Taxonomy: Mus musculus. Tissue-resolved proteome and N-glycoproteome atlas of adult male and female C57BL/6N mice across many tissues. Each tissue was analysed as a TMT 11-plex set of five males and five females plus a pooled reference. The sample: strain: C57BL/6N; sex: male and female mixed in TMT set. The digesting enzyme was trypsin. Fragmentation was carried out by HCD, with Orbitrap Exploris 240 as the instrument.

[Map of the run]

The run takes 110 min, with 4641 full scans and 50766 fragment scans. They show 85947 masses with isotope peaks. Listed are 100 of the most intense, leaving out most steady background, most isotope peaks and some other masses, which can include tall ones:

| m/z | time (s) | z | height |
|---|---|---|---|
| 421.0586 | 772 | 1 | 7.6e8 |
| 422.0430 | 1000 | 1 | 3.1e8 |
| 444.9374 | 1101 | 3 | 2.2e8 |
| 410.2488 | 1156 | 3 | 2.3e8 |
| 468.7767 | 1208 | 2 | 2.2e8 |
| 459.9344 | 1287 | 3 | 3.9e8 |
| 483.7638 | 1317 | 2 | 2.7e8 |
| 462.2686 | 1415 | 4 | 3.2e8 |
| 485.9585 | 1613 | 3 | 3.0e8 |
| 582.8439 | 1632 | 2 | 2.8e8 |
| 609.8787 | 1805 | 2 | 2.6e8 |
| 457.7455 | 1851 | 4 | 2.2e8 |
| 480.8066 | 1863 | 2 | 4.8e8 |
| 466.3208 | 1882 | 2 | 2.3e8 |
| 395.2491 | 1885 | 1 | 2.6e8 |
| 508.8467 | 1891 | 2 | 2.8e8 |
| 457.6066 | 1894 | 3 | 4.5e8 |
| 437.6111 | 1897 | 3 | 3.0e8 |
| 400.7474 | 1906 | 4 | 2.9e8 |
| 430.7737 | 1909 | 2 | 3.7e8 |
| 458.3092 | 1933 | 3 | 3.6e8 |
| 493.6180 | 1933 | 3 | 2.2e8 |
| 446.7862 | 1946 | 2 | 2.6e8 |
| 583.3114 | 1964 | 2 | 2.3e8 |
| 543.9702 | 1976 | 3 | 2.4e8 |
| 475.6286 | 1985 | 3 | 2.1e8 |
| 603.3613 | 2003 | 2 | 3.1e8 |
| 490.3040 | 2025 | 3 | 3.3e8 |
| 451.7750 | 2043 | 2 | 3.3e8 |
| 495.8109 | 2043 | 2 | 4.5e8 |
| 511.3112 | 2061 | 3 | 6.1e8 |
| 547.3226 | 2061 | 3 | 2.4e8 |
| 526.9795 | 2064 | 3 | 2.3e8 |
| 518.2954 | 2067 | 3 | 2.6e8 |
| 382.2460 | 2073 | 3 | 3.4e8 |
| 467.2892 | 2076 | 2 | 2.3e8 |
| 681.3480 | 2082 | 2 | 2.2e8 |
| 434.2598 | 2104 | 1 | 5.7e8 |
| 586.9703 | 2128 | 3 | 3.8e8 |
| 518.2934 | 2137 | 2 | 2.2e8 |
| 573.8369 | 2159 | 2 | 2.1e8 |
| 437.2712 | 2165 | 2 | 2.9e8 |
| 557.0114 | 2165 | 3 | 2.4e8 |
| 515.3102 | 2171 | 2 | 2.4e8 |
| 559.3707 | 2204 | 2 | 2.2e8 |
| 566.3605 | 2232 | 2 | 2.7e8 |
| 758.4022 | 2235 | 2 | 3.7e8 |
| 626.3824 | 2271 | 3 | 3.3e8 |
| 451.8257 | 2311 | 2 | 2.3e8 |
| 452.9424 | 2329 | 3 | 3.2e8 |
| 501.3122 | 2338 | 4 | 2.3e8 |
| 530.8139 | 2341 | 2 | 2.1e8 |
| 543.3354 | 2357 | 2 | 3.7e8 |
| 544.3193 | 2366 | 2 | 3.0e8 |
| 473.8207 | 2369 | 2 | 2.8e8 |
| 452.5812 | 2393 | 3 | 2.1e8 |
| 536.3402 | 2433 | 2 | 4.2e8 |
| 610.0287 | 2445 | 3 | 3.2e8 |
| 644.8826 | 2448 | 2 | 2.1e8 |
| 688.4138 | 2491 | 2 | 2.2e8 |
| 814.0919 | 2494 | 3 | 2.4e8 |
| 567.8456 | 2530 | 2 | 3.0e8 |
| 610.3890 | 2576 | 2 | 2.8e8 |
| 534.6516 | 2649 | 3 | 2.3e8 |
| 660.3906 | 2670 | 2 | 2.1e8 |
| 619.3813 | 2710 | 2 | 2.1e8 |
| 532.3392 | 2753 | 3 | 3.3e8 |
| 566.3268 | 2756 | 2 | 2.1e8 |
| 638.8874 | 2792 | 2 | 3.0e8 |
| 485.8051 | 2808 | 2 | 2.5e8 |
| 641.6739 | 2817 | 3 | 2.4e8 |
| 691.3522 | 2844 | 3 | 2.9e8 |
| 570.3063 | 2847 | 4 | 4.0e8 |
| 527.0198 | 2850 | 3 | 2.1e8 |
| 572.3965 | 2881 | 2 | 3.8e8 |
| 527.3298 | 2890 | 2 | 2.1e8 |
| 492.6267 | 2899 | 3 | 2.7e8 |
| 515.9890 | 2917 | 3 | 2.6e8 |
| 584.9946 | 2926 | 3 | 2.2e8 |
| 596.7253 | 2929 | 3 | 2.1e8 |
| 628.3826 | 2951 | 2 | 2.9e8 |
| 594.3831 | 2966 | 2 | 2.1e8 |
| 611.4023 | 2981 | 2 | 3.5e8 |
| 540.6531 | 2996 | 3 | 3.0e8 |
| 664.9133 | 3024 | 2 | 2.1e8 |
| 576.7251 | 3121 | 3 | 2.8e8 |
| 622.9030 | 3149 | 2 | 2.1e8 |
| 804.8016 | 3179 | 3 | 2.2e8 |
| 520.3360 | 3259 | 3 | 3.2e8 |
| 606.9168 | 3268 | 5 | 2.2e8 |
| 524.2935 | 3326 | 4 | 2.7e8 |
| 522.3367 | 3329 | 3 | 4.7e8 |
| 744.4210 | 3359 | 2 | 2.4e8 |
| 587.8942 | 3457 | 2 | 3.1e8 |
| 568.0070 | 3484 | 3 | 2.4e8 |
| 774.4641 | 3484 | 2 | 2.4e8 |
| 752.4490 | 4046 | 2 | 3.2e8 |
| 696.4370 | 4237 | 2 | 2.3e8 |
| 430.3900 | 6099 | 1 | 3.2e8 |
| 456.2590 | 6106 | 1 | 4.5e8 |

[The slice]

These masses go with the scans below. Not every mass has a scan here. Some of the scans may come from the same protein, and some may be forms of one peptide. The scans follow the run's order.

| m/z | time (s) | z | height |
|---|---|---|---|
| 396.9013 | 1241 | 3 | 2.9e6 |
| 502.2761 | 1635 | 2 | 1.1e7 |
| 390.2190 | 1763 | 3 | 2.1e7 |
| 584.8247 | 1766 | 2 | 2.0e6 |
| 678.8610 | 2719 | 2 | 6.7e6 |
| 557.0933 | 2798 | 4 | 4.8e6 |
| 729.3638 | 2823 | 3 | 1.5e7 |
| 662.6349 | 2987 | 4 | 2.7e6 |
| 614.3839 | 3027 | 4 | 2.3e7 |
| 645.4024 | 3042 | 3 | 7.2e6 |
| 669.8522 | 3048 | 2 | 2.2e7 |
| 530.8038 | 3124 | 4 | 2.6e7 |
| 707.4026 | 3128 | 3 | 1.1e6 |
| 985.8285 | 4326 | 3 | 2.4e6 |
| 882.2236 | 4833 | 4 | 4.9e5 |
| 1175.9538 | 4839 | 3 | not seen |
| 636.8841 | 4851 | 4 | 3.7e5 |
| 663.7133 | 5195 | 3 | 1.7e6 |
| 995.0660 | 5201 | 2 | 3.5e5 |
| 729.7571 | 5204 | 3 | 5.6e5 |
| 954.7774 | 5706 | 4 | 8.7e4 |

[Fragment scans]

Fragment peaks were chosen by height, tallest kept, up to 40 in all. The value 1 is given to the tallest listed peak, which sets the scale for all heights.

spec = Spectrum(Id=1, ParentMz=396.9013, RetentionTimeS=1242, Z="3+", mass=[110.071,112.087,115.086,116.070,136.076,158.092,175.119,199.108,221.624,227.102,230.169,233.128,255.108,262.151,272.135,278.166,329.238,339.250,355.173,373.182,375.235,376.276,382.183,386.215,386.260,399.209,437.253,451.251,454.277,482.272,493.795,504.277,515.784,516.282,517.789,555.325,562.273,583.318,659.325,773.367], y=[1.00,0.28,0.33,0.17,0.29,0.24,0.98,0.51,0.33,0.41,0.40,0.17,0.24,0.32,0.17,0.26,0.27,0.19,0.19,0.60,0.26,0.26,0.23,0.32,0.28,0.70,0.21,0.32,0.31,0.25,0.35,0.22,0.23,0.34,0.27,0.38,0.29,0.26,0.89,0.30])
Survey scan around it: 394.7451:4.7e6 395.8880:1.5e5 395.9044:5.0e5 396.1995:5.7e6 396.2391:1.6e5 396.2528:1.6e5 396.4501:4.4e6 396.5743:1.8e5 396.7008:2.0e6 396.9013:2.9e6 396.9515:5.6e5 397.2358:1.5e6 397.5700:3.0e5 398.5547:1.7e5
Peptide call: (tmt)-VAREESLR - 99%
From: Mitochondrial dicarboxylate carrier (Slc25a10, Q9QZD8)
Assignments:
m/z 112.087: imm(R-NH3)
m/z 158.092: y1-NH3
m/z 175.119: y1
m/z 230.169: whole tag
m/z 329.238: b1
m/z 375.235: y3
m/z 451.251: b6^2
m/z 504.277: y4

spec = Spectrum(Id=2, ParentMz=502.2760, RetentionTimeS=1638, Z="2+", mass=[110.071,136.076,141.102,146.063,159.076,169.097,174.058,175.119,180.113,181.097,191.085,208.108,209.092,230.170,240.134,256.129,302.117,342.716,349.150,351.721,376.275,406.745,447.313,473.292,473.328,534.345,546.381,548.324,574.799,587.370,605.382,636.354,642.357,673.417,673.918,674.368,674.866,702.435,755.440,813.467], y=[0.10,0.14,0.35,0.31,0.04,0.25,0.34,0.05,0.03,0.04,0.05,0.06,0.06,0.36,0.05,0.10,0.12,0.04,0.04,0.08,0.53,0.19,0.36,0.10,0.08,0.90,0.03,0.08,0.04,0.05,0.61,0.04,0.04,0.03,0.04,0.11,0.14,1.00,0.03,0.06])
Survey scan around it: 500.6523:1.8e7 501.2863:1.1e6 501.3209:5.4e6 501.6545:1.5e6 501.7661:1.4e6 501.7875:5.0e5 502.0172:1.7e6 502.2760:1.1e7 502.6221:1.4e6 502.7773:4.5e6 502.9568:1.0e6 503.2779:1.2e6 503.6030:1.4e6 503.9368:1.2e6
Peptide call: (ac)-MQPASAK(tmt) - 99%
From: Prostaglandin E synthase 3 (Ptges3, Q9R0Q7)
Assignments:
m/z 141.102: int(PA-CO)
m/z 146.063: a1
m/z 159.076: int(AS)
m/z 169.097: int(PA)
m/z 174.058: b1
m/z 230.170: whole tag
m/z 256.129: int(PAS)
m/z 302.117: b2
m/z 342.716: y5-H2O^2
m/z 351.721: y5^2
m/z 376.275: y1
m/z 406.745: y6-H2O^2
m/z 447.313: y2
m/z 534.345: y3
m/z 587.370: y4-H2O
m/z 605.382: y4
m/z 702.435: y5
m/z 813.467: y6-NH3

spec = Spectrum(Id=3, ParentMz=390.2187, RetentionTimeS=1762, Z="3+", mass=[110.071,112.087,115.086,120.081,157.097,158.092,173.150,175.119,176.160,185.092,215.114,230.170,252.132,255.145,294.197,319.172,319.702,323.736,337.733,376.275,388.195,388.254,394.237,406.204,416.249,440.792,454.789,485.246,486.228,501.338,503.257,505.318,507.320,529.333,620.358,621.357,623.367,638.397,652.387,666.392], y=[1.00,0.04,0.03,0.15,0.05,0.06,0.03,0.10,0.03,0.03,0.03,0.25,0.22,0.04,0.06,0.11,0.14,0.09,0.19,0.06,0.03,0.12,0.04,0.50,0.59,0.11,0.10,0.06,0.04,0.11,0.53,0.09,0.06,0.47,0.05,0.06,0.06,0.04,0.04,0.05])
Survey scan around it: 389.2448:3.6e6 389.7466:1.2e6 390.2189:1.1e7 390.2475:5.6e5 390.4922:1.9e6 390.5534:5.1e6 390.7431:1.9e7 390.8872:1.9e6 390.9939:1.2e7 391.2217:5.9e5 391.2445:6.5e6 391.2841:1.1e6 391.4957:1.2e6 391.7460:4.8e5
Peptide call: (tmt)-WIHPSSGR - 99%
From: Adenylate kinase 4, mitochondrial (Ak4, Q9WUR9)
Assignments:
m/z 110.071: imm(H)
m/z 112.087: imm(R-NH3)
m/z 157.097: int(PS-CO)
m/z 158.092: y1-NH3
m/z 175.119: y1
m/z 185.092: int(PS)
m/z 215.114: y2-NH3
m/z 230.170: whole tag
m/z 252.132: y5^2
m/z 319.172: y3
m/z 388.195: y4-H2O
m/z 388.254: a1
m/z 406.204: y4
m/z 416.249: b1
m/z 485.246: y5-H2O
m/z 486.228: y5-NH3
m/z 501.338: a2
m/z 503.257: y5
m/z 529.333: b2
m/z 638.397: a3
m/z 666.392: b3

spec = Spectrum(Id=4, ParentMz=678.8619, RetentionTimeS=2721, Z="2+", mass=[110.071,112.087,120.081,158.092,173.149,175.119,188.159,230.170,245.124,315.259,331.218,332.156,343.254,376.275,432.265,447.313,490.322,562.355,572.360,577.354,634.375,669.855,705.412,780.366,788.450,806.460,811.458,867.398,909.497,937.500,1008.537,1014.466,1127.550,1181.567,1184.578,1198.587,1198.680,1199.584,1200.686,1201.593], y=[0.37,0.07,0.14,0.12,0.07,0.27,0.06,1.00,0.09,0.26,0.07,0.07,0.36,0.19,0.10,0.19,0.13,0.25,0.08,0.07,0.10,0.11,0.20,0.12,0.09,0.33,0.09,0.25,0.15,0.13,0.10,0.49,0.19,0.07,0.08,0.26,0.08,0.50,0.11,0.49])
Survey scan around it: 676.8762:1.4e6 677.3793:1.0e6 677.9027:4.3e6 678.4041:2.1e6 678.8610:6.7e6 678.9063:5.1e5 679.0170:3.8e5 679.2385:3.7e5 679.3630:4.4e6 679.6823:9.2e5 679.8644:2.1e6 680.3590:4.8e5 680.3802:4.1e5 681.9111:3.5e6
Peptide call: (tmt)-LFSGATMASSR - 99%
From: Mitochondrial dicarboxylate carrier (Slc25a10, Q9QZD8)
Assignments:
m/z 112.087: imm(R-NH3)
m/z 120.081: imm(F)
m/z 158.092: y1-NH3
m/z 175.119: y1
m/z 230.170: whole tag
m/z 245.124: y2-NH3
m/z 315.259: a1
m/z 332.156: y3-NH3
m/z 343.254: b1
m/z 490.322: b2
m/z 577.354: b3
m/z 634.375: b4
m/z 669.855: prec-H2O^2
m/z 705.412: b5
m/z 780.366: y8
m/z 788.450: b6-H2O
m/z 806.460: b6
m/z 867.398: y9
m/z 937.500: b7
m/z 1008.537: b8
m/z 1014.466: y10

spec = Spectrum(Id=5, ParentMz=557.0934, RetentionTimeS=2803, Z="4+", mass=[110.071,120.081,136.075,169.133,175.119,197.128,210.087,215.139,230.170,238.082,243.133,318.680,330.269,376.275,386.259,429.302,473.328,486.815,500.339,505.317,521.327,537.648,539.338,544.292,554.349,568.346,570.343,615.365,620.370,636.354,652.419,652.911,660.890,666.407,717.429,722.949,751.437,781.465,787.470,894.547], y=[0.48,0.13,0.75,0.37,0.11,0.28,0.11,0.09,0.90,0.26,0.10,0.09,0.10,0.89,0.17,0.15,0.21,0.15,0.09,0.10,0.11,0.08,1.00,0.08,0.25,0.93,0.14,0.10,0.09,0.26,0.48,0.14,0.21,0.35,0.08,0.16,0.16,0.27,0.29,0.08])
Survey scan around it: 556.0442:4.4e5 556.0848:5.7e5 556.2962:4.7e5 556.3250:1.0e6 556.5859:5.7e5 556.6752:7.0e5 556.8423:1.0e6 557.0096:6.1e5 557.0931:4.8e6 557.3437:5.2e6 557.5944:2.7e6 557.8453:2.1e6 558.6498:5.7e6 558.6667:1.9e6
Peptide call: YK(tmt)DAAK(tmt)PVIELYK(tmt) - 99%
From: Adenylate kinase 4, mitochondrial (Ak4, Q9WUR9)
Assignments:
m/z 136.075: imm(Y)
m/z 169.133: int(PV-CO)
m/z 197.128: int(PV)
m/z 215.139: int(IE-CO)
m/z 230.170: whole tag
m/z 243.133: int(IE)
m/z 318.680: b3^2
m/z 376.275: y1
m/z 429.302: int(AK(tmt))
m/z 500.339: int(AAK(tmt))
m/z 521.327: b2
m/z 539.338: y2
m/z 568.346: b6^2
m/z 615.365: int(K(tmt)DAA)
m/z 636.354: b3
m/z 652.419: y3
m/z 666.407: b8^2
m/z 722.949: b9^2
m/z 781.465: y4
m/z 787.470: b10^2
m/z 894.547: y5

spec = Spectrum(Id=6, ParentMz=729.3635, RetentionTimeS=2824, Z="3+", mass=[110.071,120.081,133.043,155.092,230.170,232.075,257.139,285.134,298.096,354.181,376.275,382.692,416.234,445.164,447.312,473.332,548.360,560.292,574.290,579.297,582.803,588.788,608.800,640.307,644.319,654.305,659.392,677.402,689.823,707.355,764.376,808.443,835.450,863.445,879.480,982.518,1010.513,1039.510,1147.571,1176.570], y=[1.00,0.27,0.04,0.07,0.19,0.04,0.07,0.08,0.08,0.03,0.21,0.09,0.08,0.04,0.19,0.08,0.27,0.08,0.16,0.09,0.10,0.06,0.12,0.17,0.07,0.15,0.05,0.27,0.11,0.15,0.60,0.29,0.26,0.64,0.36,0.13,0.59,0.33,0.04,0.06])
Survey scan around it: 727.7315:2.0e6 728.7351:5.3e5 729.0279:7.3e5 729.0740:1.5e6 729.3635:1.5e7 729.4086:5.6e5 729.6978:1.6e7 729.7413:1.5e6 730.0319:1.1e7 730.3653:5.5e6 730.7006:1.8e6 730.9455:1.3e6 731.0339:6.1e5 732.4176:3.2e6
Peptide call: (tmt)-GEYQGVFHC(cam)AMETAK(tmt) - 99%
From: Mitochondrial dicarboxylate carrier (Slc25a10, Q9QZD8)
Assignments:
m/z 110.071: imm(H)
m/z 120.081: imm(F)
m/z 133.043: imm(C(cam))
m/z 230.170: whole tag
m/z 232.075: int(C(cam)A)
m/z 257.139: int(FH-CO)
m/z 285.134: int(FH)
m/z 298.096: int(HC(cam))
m/z 376.275: y1
m/z 416.234: b2
m/z 445.164: int(FHC(cam))
m/z 447.312: y2
m/z 548.360: y3
m/z 574.290: b8^2
m/z 579.297: b3
m/z 588.788: y8^2
m/z 654.305: b9^2
m/z 659.392: y4-H2O
m/z 677.402: y4
m/z 689.823: b10^2
m/z 707.355: b4
m/z 764.376: b5
m/z 808.443: y5
m/z 835.450: a6
m/z 863.445: b6
m/z 879.480: y6
m/z 982.518: a7
m/z 1010.513: b7
m/z 1039.510: y7
m/z 1147.571: b8
m/z 1176.570: y8

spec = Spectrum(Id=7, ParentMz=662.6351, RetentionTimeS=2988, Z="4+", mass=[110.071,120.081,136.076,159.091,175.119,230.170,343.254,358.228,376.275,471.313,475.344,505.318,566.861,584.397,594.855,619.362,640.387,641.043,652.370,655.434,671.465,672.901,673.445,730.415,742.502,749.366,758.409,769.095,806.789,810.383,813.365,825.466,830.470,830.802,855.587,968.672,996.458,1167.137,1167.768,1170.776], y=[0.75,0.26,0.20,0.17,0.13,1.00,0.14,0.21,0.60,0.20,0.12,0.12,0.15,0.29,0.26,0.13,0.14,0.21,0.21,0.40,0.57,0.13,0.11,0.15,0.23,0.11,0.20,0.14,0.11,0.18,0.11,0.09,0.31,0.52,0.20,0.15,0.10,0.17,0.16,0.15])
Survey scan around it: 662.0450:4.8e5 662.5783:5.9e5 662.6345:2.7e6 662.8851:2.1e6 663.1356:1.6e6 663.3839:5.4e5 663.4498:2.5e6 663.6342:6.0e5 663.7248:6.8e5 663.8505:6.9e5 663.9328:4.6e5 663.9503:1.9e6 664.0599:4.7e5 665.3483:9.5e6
Peptide call: (tmt)-LTLSMK(tmt)PDDK(tmt)YYEK(tmt) - 90%
From: Presequence protease, mitochondrial (Pitrm1, Q8K411)
Assignments:
m/z 136.076: imm(Y)
m/z 230.170: whole tag
m/z 343.254: b1
m/z 376.275: y1
m/z 505.318: y2
m/z 566.861: b6^2
m/z 594.855: y5^2
m/z 652.370: y6^2
m/z 672.901: b8^2
m/z 730.415: b9^2
m/z 758.409: y8^2
m/z 769.095: y13^3

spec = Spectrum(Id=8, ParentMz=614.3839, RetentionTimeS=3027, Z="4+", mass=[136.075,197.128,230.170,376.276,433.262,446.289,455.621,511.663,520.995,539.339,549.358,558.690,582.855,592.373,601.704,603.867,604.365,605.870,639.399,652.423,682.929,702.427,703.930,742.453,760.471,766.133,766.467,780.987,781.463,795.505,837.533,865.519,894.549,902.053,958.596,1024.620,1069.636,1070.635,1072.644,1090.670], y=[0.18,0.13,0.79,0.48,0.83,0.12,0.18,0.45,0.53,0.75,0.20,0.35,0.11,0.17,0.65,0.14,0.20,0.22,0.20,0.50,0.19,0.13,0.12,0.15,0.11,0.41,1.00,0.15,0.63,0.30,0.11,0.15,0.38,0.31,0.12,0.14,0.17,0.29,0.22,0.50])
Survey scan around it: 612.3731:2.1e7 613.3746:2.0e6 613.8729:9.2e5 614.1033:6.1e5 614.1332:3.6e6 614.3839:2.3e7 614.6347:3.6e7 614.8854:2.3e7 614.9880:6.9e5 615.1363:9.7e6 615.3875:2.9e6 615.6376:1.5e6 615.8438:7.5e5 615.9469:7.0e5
Relative to scan 5, this peptide measures about 229.16 Da heavier. Recurring here: that scan's y1, y2, y3, y4 and y5. Moved by the same mass, divided by the ion's charge: that scan's b3 to 865.519, b3^2 to 433.262, b6^2 to 682.929, b8^2 to 780.987, b9^2 to 837.533.
Peptide call: (tmt)-YK(tmt)DAAK(tmt)PVIELYK(tmt) - 99%
From: Adenylate kinase 4, mitochondrial (Ak4, Q9WUR9)
Assignments:
m/z 136.075: imm(Y)
m/z 197.128: int(PV)
m/z 230.170: whole tag
m/z 376.276: y1
m/z 433.262: b3^2
m/z 455.621: b6^3
m/z 520.995: b8^3
m/z 539.339: y2
m/z 558.690: b9^3
m/z 601.704: b10^3
m/z 639.399: b11^3
m/z 652.423: y3
m/z 682.929: b6^2
m/z 780.987: b8^2
m/z 781.463: y4
m/z 795.505: y10^2
m/z 837.533: b9^2
m/z 865.519: b3
m/z 894.549: y5
m/z 902.053: b10^2
m/z 958.596: b11^2
m/z 1090.670: y7

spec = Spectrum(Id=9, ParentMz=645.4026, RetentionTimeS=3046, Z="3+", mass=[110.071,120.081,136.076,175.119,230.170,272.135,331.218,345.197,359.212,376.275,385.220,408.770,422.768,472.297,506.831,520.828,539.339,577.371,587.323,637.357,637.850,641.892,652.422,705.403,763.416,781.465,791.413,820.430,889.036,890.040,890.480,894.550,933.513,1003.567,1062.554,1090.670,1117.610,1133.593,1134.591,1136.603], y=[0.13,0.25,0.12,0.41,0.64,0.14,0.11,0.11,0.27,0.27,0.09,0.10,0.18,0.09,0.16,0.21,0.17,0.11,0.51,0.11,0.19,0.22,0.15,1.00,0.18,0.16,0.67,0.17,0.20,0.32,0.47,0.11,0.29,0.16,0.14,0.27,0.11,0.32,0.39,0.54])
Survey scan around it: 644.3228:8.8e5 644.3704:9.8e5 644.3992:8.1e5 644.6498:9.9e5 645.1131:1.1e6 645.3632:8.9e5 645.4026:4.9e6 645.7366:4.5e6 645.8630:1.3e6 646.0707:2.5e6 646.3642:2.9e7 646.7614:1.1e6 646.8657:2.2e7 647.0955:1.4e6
Compared with scan 5, this peptide measures about 291.16 Da lighter. The peaks in common include scan 5's y1, y2, y3, y4 and y5. Shifted by that mass, divided by the ion's charge: scan 5's b3 to 345.197 (b1 here), b6^2 to 422.768 (b4^2 here), b8^2 to 520.828 (b6^2 here), b9^2 to 577.371 (b7^2 here), b10^2 to 641.892 (b8^2 here).
Peptide call: (tmt)-DAAK(tmt)PVIELYK(tmt) - 99%
From: Adenylate kinase 4, mitochondrial (Ak4, Q9WUR9)
Assignments:
m/z 136.076: imm(Y)
m/z 230.170: whole tag
m/z 345.197: b1
m/z 376.275: y1
m/z 422.768: b4^2
m/z 520.828: b6^2
m/z 539.339: y2
m/z 577.371: b7^2
m/z 641.892: b8^2
m/z 652.422: y3
m/z 781.465: y4
m/z 894.550: y5
m/z 1090.670: y7

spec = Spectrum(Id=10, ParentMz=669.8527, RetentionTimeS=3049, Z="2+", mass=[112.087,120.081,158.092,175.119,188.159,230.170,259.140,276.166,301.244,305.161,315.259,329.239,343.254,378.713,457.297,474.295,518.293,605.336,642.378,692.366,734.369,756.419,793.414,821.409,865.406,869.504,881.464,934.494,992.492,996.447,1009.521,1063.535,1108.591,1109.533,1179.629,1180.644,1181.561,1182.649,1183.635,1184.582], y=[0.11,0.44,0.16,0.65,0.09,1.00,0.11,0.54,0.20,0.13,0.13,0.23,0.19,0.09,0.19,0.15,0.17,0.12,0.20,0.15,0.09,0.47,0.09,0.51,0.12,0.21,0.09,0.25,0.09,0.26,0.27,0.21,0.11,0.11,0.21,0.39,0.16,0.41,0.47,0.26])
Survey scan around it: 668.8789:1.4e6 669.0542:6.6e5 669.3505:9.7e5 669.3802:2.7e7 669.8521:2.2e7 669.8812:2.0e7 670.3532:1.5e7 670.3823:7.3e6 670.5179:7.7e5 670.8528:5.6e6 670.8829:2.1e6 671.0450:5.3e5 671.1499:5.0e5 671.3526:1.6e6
Peptide call: (tmt)-LMMSELETR - 99%
From: Adenylate kinase 4, mitochondrial (Ak4, Q9WUR9)
Assignments:
m/z 112.087: imm(R-NH3)
m/z 158.092: y1-NH3
m/z 175.119: y1
m/z 230.170: whole tag
m/z 259.140: y2-NH3
m/z 276.166: y2
m/z 315.259: a1
m/z 343.254: b1
m/z 474.295: b2
m/z 518.293: y4
m/z 605.336: b3
m/z 692.366: b4
m/z 734.369: y6
m/z 793.414: a5
m/z 821.409: b5
m/z 865.406: y7
m/z 934.494: b6
m/z 996.447: y8
m/z 1063.535: b7
Likely co-fragmented peptide: (tmt)-VQGQNLFFR, charge 2, m/z 669.38; its peaks: b2 457.297, b4 642.378, b5 756.419, b6 869.504, y7 881.464, y8 1009.521

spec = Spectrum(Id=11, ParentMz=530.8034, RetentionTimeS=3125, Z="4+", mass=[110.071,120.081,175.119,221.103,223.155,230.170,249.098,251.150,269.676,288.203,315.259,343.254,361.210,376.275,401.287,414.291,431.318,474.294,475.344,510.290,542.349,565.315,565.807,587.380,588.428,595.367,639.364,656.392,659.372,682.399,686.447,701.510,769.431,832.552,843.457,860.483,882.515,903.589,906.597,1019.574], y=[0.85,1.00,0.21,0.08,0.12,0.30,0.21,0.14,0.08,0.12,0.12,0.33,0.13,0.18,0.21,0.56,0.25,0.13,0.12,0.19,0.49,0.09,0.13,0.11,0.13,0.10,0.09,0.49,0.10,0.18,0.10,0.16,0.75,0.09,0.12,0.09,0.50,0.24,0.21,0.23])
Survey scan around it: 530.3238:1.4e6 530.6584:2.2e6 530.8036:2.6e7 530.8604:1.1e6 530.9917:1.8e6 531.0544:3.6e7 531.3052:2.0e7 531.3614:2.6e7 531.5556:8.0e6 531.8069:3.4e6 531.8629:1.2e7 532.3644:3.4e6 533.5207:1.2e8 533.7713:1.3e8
Peptide call: (tmt)-IAQNFGLQHLSSGHLLR - 99%
From: Adenylate kinase 4, mitochondrial (Ak4, Q9WUR9)
Assignments:
m/z 110.071: imm(H)
m/z 120.081: imm(F)
m/z 175.119: y1
m/z 223.155: int(HL-CO)
m/z 230.170: whole tag
m/z 251.150: int(HL)
m/z 269.676: y4^2
m/z 288.203: y2
m/z 315.259: a1
m/z 343.254: b1
m/z 401.287: y3
m/z 414.291: b2
m/z 510.290: y9^2
m/z 542.349: b3
m/z 565.315: y10-H2O^2
m/z 565.807: y10-NH3^2
m/z 595.367: y5
m/z 639.364: b4-NH3
m/z 656.392: b4
m/z 659.372: y12^2
m/z 682.399: y6
m/z 769.431: y7
m/z 843.457: b6-NH3
m/z 860.483: b6
m/z 882.515: y8
m/z 1019.574: y9

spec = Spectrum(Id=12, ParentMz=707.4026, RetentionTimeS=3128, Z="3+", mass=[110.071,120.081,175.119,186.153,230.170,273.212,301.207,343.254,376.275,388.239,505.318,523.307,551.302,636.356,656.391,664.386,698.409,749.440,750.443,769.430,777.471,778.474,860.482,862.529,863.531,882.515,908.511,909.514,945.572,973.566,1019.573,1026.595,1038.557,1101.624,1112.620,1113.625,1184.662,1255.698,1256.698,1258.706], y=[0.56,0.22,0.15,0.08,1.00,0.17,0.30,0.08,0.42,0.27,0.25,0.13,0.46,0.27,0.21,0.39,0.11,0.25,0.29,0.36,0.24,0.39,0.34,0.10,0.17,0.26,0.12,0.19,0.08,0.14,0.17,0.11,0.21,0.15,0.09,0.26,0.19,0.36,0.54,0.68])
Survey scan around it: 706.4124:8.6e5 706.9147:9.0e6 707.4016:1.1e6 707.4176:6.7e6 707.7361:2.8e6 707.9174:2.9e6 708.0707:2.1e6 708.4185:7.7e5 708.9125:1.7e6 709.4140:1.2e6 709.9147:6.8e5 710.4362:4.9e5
Same neutral mass as scan 11, at another charge and at about the same time. The peaks in common include scan 11's b1, b4, b6, y1, y7, y8 and y9.
Peptide call: (tmt)-IAQNFGLQHLSSGHLLR - 99%
From: Adenylate kinase 4, mitochondrial (Ak4, Q9WUR9)
Assignments:
m/z 110.071: imm(H)
m/z 120.081: imm(F)
m/z 175.119: y1
m/z 230.170: whole tag
m/z 343.254: b1
m/z 656.391: b4
m/z 664.386: y6-H2O
m/z 769.430: y7
m/z 860.482: b6
m/z 882.515: y8
m/z 945.572: a7
m/z 973.566: b7
m/z 1019.573: y9
m/z 1101.624: b8

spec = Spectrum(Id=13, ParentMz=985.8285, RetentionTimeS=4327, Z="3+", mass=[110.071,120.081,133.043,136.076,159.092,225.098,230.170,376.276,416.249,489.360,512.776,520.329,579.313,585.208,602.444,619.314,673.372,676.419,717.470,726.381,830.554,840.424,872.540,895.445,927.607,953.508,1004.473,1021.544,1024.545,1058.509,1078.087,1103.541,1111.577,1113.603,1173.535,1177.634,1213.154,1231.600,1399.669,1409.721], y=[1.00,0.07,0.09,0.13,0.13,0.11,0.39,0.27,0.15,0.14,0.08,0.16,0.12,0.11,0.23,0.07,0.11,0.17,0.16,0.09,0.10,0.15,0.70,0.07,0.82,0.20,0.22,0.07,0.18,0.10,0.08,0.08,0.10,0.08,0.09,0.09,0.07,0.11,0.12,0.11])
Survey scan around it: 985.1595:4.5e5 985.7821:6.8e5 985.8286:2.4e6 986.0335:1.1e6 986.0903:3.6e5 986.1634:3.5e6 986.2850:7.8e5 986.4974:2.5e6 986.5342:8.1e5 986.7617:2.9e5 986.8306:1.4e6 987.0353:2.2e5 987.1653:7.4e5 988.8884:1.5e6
Peptide call: (tmt)-WYFGGLASC(cam)GAAC(cam)C(cam)THPLDLLK(tmt) - 99%
From: Mitochondrial dicarboxylate carrier (Slc25a10, Q9QZD8)
Assignments:
m/z 110.071: imm(H)
m/z 120.081: imm(F)
m/z 133.043: imm(C(cam))
m/z 136.076: imm(Y)
m/z 159.092: imm(W)
m/z 230.170: whole tag
m/z 376.276: y1
m/z 416.249: b1
m/z 489.360: y2
m/z 579.313: b2
m/z 602.444: y3
m/z 717.470: y4
m/z 726.381: b3
m/z 830.554: y5
m/z 840.424: b5
m/z 927.607: y6
m/z 953.508: b6
m/z 1024.545: b7
m/z 1111.577: b8
m/z 1399.669: b11

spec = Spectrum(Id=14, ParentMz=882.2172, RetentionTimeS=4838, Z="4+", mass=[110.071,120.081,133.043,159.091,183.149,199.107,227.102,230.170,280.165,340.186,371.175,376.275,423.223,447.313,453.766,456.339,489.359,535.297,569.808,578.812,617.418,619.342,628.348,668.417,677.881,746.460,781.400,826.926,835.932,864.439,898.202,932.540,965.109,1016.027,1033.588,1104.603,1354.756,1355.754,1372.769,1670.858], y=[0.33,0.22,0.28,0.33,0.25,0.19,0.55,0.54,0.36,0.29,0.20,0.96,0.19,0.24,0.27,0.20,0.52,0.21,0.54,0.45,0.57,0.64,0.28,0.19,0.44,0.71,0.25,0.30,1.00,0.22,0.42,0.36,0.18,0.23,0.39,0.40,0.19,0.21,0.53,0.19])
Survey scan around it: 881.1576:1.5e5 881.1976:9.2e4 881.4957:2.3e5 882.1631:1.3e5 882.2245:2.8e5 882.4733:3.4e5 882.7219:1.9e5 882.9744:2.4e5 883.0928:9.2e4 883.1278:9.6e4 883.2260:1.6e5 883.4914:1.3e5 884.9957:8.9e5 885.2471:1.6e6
Peptide call: (tmt)-LLPDHTYSVVSGGDPLC(cam)IPELTWEQLK(tmt) - 90%
From: Presequence protease, mitochondrial (Pitrm1, Q8K411)
Assignments:
m/z 110.071: imm(H)
m/z 133.043: imm(C(cam))
m/z 159.091: imm(W)
m/z 199.107: int(PE-CO)
m/z 227.102: int(PE)
m/z 230.170: whole tag
m/z 340.186: int(IPE)
m/z 371.175: int(PLC(cam))
m/z 376.275: y1
m/z 453.766: b6^2
m/z 456.339: b2
m/z 489.359: y2
m/z 535.297: b7^2
m/z 569.808: b8-H2O^2
m/z 578.812: b8^2
m/z 617.418: y3
m/z 619.342: b9-H2O^2
m/z 628.348: b9^2
m/z 668.417: b4
m/z 677.881: b10^2
m/z 746.460: y4
m/z 826.926: b14-H2O^2
m/z 835.932: b14^2
m/z 932.540: y5
m/z 1033.588: y6
m/z 1354.756: b10
m/z 1355.754: b10 iso1
m/z 1372.769: y9
m/z 1670.858: b14

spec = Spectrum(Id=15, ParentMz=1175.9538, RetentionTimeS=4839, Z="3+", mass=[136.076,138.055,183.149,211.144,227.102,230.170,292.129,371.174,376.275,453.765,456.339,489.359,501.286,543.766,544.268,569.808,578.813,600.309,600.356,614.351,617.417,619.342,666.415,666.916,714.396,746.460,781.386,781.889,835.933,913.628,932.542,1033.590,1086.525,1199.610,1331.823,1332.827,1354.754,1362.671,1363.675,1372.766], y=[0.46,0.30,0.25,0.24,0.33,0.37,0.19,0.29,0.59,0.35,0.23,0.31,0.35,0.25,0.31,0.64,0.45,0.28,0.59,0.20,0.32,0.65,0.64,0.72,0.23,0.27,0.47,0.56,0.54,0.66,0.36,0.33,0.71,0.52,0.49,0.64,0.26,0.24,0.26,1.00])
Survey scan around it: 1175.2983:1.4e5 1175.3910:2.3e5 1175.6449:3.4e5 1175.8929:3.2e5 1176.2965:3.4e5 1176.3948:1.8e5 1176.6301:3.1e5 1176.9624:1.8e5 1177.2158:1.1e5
The same neutral mass as scan 14, at another charge and at about the same time. The peaks in common include that scan's b14^2, y1, y2, y3, y4, y5, y6 and y9.
Peptide call: (tmt)-LLPDHTYSVVSGGDPLC(cam)IPELTWEQLK(tmt) - 90%
From: Presequence protease, mitochondrial (Pitrm1, Q8K411)
Assignments:
m/z 136.076: imm(Y)
m/z 183.149: int(LP-CO)
m/z 211.144: int(LP)
m/z 227.102: int(PE)
m/z 230.170: whole tag
m/z 371.174: int(PLC(cam))
m/z 376.275: y1
m/z 453.765: b6^2
m/z 456.339: b2
m/z 489.359: y2
m/z 569.808: b8-H2O^2
m/z 578.813: b8^2
m/z 617.417: y3
m/z 619.342: b9-H2O^2
m/z 746.460: y4
m/z 835.933: b14^2
m/z 932.542: y5
m/z 1033.590: y6
m/z 1354.754: b10
m/z 1372.766: y9

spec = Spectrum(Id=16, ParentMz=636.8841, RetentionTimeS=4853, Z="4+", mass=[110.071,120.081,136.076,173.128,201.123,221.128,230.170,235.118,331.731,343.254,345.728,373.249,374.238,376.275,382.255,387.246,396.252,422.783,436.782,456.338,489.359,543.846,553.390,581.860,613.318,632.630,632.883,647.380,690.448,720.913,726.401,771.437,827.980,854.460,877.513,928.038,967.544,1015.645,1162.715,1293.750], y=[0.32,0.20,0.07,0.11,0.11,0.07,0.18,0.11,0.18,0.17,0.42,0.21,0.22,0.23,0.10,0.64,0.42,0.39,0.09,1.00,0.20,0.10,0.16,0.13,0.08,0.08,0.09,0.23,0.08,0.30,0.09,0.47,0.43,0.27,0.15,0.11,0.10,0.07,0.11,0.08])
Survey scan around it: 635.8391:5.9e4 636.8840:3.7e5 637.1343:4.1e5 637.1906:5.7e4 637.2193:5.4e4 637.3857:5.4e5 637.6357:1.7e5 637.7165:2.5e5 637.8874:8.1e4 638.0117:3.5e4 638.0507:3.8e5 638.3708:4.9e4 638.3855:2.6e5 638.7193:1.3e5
Peptide call: (tmt)-LIPHTVLTFMFLEQLRK(tmt) - 98%
From: Mitochondrial dicarboxylate carrier (Slc25a10, Q9QZD8)
Assignments:
m/z 110.071: imm(H)
m/z 120.081: imm(F)
m/z 173.128: int(TV-CO)
m/z 201.123: int(TV)
m/z 230.170: whole tag
m/z 235.118: int(PH)
m/z 343.254: b1
m/z 345.728: b4^2
m/z 376.275: y1
m/z 387.246: b5-H2O^2
m/z 396.252: b5^2
m/z 436.782: b6-H2O^2
m/z 456.338: b2
m/z 543.846: b8-H2O^2
m/z 553.390: b3
m/z 581.860: y7^2
m/z 632.630: prec-NH3^4
m/z 632.883: prec-NH3^4 iso1
m/z 647.380: y8^2
m/z 690.448: b4
m/z 720.913: y9^2
m/z 771.437: y10^2
m/z 827.980: y11^2
m/z 877.513: y12^2
m/z 928.038: y13^2
m/z 1015.645: y6
m/z 1162.715: y7
m/z 1293.750: y8
Likely co-fragmented peptide: (tmt)-YYGLQILENVIK(tmt), charge 3, m/z 637.72; its peaks: y2 489.359, b3 613.318, b4 726.401, b5 854.460, b6 967.544

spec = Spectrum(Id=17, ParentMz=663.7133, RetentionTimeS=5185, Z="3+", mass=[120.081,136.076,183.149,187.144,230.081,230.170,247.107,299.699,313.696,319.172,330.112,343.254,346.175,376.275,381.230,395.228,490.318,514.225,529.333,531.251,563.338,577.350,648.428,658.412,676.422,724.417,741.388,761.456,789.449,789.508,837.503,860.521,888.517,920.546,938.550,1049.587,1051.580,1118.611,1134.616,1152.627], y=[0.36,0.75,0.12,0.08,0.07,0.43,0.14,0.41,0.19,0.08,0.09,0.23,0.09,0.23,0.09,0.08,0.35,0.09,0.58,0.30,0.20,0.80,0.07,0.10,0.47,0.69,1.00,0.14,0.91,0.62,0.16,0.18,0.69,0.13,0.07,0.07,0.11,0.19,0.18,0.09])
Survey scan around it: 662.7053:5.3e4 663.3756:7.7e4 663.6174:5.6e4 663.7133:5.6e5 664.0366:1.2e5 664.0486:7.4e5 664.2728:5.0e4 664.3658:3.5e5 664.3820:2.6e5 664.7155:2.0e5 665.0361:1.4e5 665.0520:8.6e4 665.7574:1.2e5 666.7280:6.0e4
Peptide call: (tmt)-IWPYVYTLFSNK(tmt) - 99%
From: Adenylate kinase 4, mitochondrial (Ak4, Q9WUR9)
Assignments:
m/z 120.081: imm(F)
m/z 136.076: imm(Y)
m/z 230.170: whole tag
m/z 343.254: b1
m/z 376.275: y1
m/z 490.318: y2
m/z 529.333: b2
m/z 577.350: y3
m/z 724.417: y4
m/z 761.456: a4
m/z 789.449: b4
m/z 837.503: y5
m/z 860.521: a5
m/z 888.517: b5
m/z 920.546: y6-H2O
m/z 938.550: y6
m/z 1051.580: b6
m/z 1134.616: b7-H2O
m/z 1152.627: b7

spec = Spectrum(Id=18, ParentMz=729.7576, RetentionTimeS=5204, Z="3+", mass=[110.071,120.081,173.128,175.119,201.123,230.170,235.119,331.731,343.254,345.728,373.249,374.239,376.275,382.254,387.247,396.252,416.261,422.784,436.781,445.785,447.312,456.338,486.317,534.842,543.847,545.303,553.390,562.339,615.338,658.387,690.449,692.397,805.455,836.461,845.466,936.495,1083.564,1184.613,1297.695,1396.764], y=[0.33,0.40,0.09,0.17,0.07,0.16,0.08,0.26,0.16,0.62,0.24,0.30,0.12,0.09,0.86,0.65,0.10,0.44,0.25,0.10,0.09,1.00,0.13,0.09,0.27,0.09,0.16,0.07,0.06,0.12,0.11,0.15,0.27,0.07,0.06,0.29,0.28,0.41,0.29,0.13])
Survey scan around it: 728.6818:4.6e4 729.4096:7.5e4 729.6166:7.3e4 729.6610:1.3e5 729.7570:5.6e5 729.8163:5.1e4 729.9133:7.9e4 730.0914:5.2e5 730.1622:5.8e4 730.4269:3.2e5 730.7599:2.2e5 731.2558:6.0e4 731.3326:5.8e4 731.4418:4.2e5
Compared with scan 16, the neutral mass is about 357.26 Da lighter. Shared peaks include that scan's b1, b2, b3, b4, b4^2 and b5^2. Shifted by that mass: scan 16's y6 to 658.387 (y5 here), y7 to 805.455 (y6 here), y8 to 936.495 (y7 here).
Peptide call: (tmt)-LIPHTVLTFMFLEQLR - 99%
From: Mitochondrial dicarboxylate carrier (Slc25a10, Q9QZD8)
Assignments:
m/z 110.071: imm(H)
m/z 120.081: imm(F)
m/z 173.128: int(TV-CO)
m/z 175.119: y1
m/z 201.123: int(TV)
m/z 230.170: whole tag
m/z 235.119: int(PH)
m/z 343.254: b1
m/z 345.728: b4^2
m/z 387.247: b5-H2O^2
m/z 396.252: b5^2
m/z 416.261: y3
m/z 436.781: b6-H2O^2
m/z 445.785: b6^2
m/z 456.338: b2
m/z 543.847: b8-H2O^2
m/z 545.303: y4
m/z 553.390: b3
m/z 658.387: y5
m/z 690.449: b4
m/z 805.455: y6
m/z 936.495: y7
m/z 1083.564: y8
m/z 1184.613: y9
m/z 1297.695: y10
m/z 1396.764: y11

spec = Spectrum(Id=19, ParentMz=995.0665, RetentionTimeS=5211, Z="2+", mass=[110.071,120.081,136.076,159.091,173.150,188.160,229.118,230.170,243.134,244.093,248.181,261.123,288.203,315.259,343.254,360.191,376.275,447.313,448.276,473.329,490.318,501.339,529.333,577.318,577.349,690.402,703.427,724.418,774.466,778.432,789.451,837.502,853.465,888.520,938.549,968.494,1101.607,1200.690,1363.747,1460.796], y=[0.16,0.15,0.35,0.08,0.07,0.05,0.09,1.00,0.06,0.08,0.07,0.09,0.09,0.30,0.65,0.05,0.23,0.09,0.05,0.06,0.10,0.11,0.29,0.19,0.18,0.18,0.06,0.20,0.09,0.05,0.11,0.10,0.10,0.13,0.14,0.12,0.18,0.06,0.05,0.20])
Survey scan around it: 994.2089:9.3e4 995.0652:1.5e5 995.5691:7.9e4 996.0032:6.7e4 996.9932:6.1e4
The same neutral mass as scan 17, at another charge and at about the same time. Recurring here: that scan's b4, b5, y1, y2, y3, y4, y5 and y6.
Peptide call: (tmt)-IWPYVYTLFSNK(tmt) - 99%
From: Adenylate kinase 4, mitochondrial (Ak4, Q9WUR9)
Assignments:
m/z 120.081: imm(F)
m/z 136.076: imm(Y)
m/z 159.091: imm(W)
m/z 230.170: whole tag
m/z 261.123: int(PY)
m/z 315.259: a1
m/z 343.254: b1
m/z 360.191: int(PYV)
m/z 376.275: y1
m/z 490.318: y2
m/z 501.339: a2
m/z 529.333: b2
m/z 577.349: y3
m/z 724.418: y4
m/z 789.451: b4
m/z 837.502: y5
m/z 888.520: b5
m/z 938.549: y6
m/z 1101.607: y7
m/z 1200.690: y8
m/z 1363.747: y9
m/z 1460.796: y10

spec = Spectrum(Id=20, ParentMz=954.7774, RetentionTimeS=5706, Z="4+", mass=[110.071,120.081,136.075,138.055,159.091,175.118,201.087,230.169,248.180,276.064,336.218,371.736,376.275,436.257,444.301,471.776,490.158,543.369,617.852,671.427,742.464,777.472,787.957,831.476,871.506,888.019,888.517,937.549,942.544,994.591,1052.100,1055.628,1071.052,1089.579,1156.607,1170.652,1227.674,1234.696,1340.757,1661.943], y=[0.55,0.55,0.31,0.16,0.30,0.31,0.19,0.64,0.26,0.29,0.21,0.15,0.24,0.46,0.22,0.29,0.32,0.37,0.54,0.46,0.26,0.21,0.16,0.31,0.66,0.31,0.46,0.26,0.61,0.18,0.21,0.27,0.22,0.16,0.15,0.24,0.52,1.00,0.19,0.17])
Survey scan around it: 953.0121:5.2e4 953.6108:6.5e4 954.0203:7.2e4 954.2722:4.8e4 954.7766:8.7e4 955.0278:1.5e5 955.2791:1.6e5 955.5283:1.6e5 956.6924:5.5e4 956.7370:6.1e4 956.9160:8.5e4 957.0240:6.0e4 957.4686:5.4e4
Peptide call: (tmt)-TLVQAEALDGIC(cam)DVDLVISLNIPFETLK(tmt)DR - 99%
From: Adenylate kinase 4, mitochondrial (Ak4, Q9WUR9)
Assignments:
m/z 120.081: imm(F)
m/z 175.118: y1
m/z 201.087: int(AE)
m/z 230.169: whole tag
m/z 276.064: int(C(cam)D)
m/z 444.301: b2
m/z 490.158: int(C(cam)DVD)
m/z 543.369: b3
m/z 617.852: y8^2
m/z 671.427: b4
m/z 742.464: b5
m/z 787.957: y11^2
m/z 831.476: y12^2
m/z 871.506: b6
m/z 888.019: y13^2
m/z 888.517: y13^2 iso1
m/z 937.549: y14^2
m/z 942.544: b7
m/z 1055.628: b8
m/z 1170.652: b9
m/z 1227.674: b10
m/z 1234.696: y8
m/z 1340.757: b11
m/z 1661.943: y12

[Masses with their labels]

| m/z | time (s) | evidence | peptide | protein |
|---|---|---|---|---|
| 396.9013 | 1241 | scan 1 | (tmt)-VAREESLR | Slc25a10 |
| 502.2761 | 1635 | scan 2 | (ac)-MQPASAK(tmt) | Ptges3 |
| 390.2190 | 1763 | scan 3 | (tmt)-WIHPSSGR | Ak4 |
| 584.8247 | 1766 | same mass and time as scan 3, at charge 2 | (tmt)-WIHPSSGR | Ak4 |
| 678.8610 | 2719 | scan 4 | (tmt)-LFSGATMASSR | Slc25a10 |
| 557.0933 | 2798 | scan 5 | YK(tmt)DAAK(tmt)PVIELYK(tmt) | Ak4 |
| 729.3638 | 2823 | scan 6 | (tmt)-GEYQGVFHC(cam)AMETAK(tmt) | Slc25a10 |
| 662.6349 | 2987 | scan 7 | (tmt)-LTLSMK(tmt)PDDK(tmt)YYEK(tmt) | Pitrm1 |
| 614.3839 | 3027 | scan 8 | (tmt)-YK(tmt)DAAK(tmt)PVIELYK(tmt) | Ak4 |
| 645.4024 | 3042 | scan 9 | (tmt)-DAAK(tmt)PVIELYK(tmt) | Ak4 |
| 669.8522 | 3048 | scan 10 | (tmt)-LMMSELETR | Ak4 |
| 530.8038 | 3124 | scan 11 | (tmt)-IAQNFGLQHLSSGHLLR | Ak4 |
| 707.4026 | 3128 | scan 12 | (tmt)-IAQNFGLQHLSSGHLLR | Ak4 |
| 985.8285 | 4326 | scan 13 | (tmt)-WYFGGLASC(cam)GAAC(cam)C(cam)THPLDLLK(tmt) | Slc25a10 |
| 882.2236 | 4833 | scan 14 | (tmt)-LLPDHTYSVVSGGDPLC(cam)IPELTWEQLK(tmt) | Pitrm1 |
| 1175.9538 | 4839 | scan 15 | (tmt)-LLPDHTYSVVSGGDPLC(cam)IPELTWEQLK(tmt) | Pitrm1 |
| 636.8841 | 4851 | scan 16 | (tmt)-LIPHTVLTFMFLEQLRK(tmt) | Slc25a10 |
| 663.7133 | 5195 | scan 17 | (tmt)-IWPYVYTLFSNK(tmt) | Ak4 |
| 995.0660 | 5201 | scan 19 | (tmt)-IWPYVYTLFSNK(tmt) | Ak4 |
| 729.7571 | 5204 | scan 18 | (tmt)-LIPHTVLTFMFLEQLR | Slc25a10 |
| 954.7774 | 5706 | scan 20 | (tmt)-TLVQAEALDGIC(cam)DVDLVISLNIPFETLK(tmt)DR | Ak4 |

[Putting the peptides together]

- Scans 1, 4, 6, 13, 16 and 18: 6 peptides of Mitochondrial dicarboxylate carrier (Slc25a10, Q9QZD8). These scans cover residues 9-30, 150-157, 159-169, 231-245 and 262-278 of its 287 residues.
- Scans 3, 5, 8, 9, 10, 11, 12, 17, 19 and 20: 7 peptides of Adenylate kinase 4, mitochondrial (Ak4, Q9WUR9). These scans cover residues 25-41, 72-80, 93-122, 127-134, 174-186 and 202-213 of its 223 residues.
- Scans 7, 14 and 15: 2 peptides of Presequence protease, mitochondrial (Pitrm1, Q8K411). These scans cover residues 225-251 and 500-513 of its 1036 residues.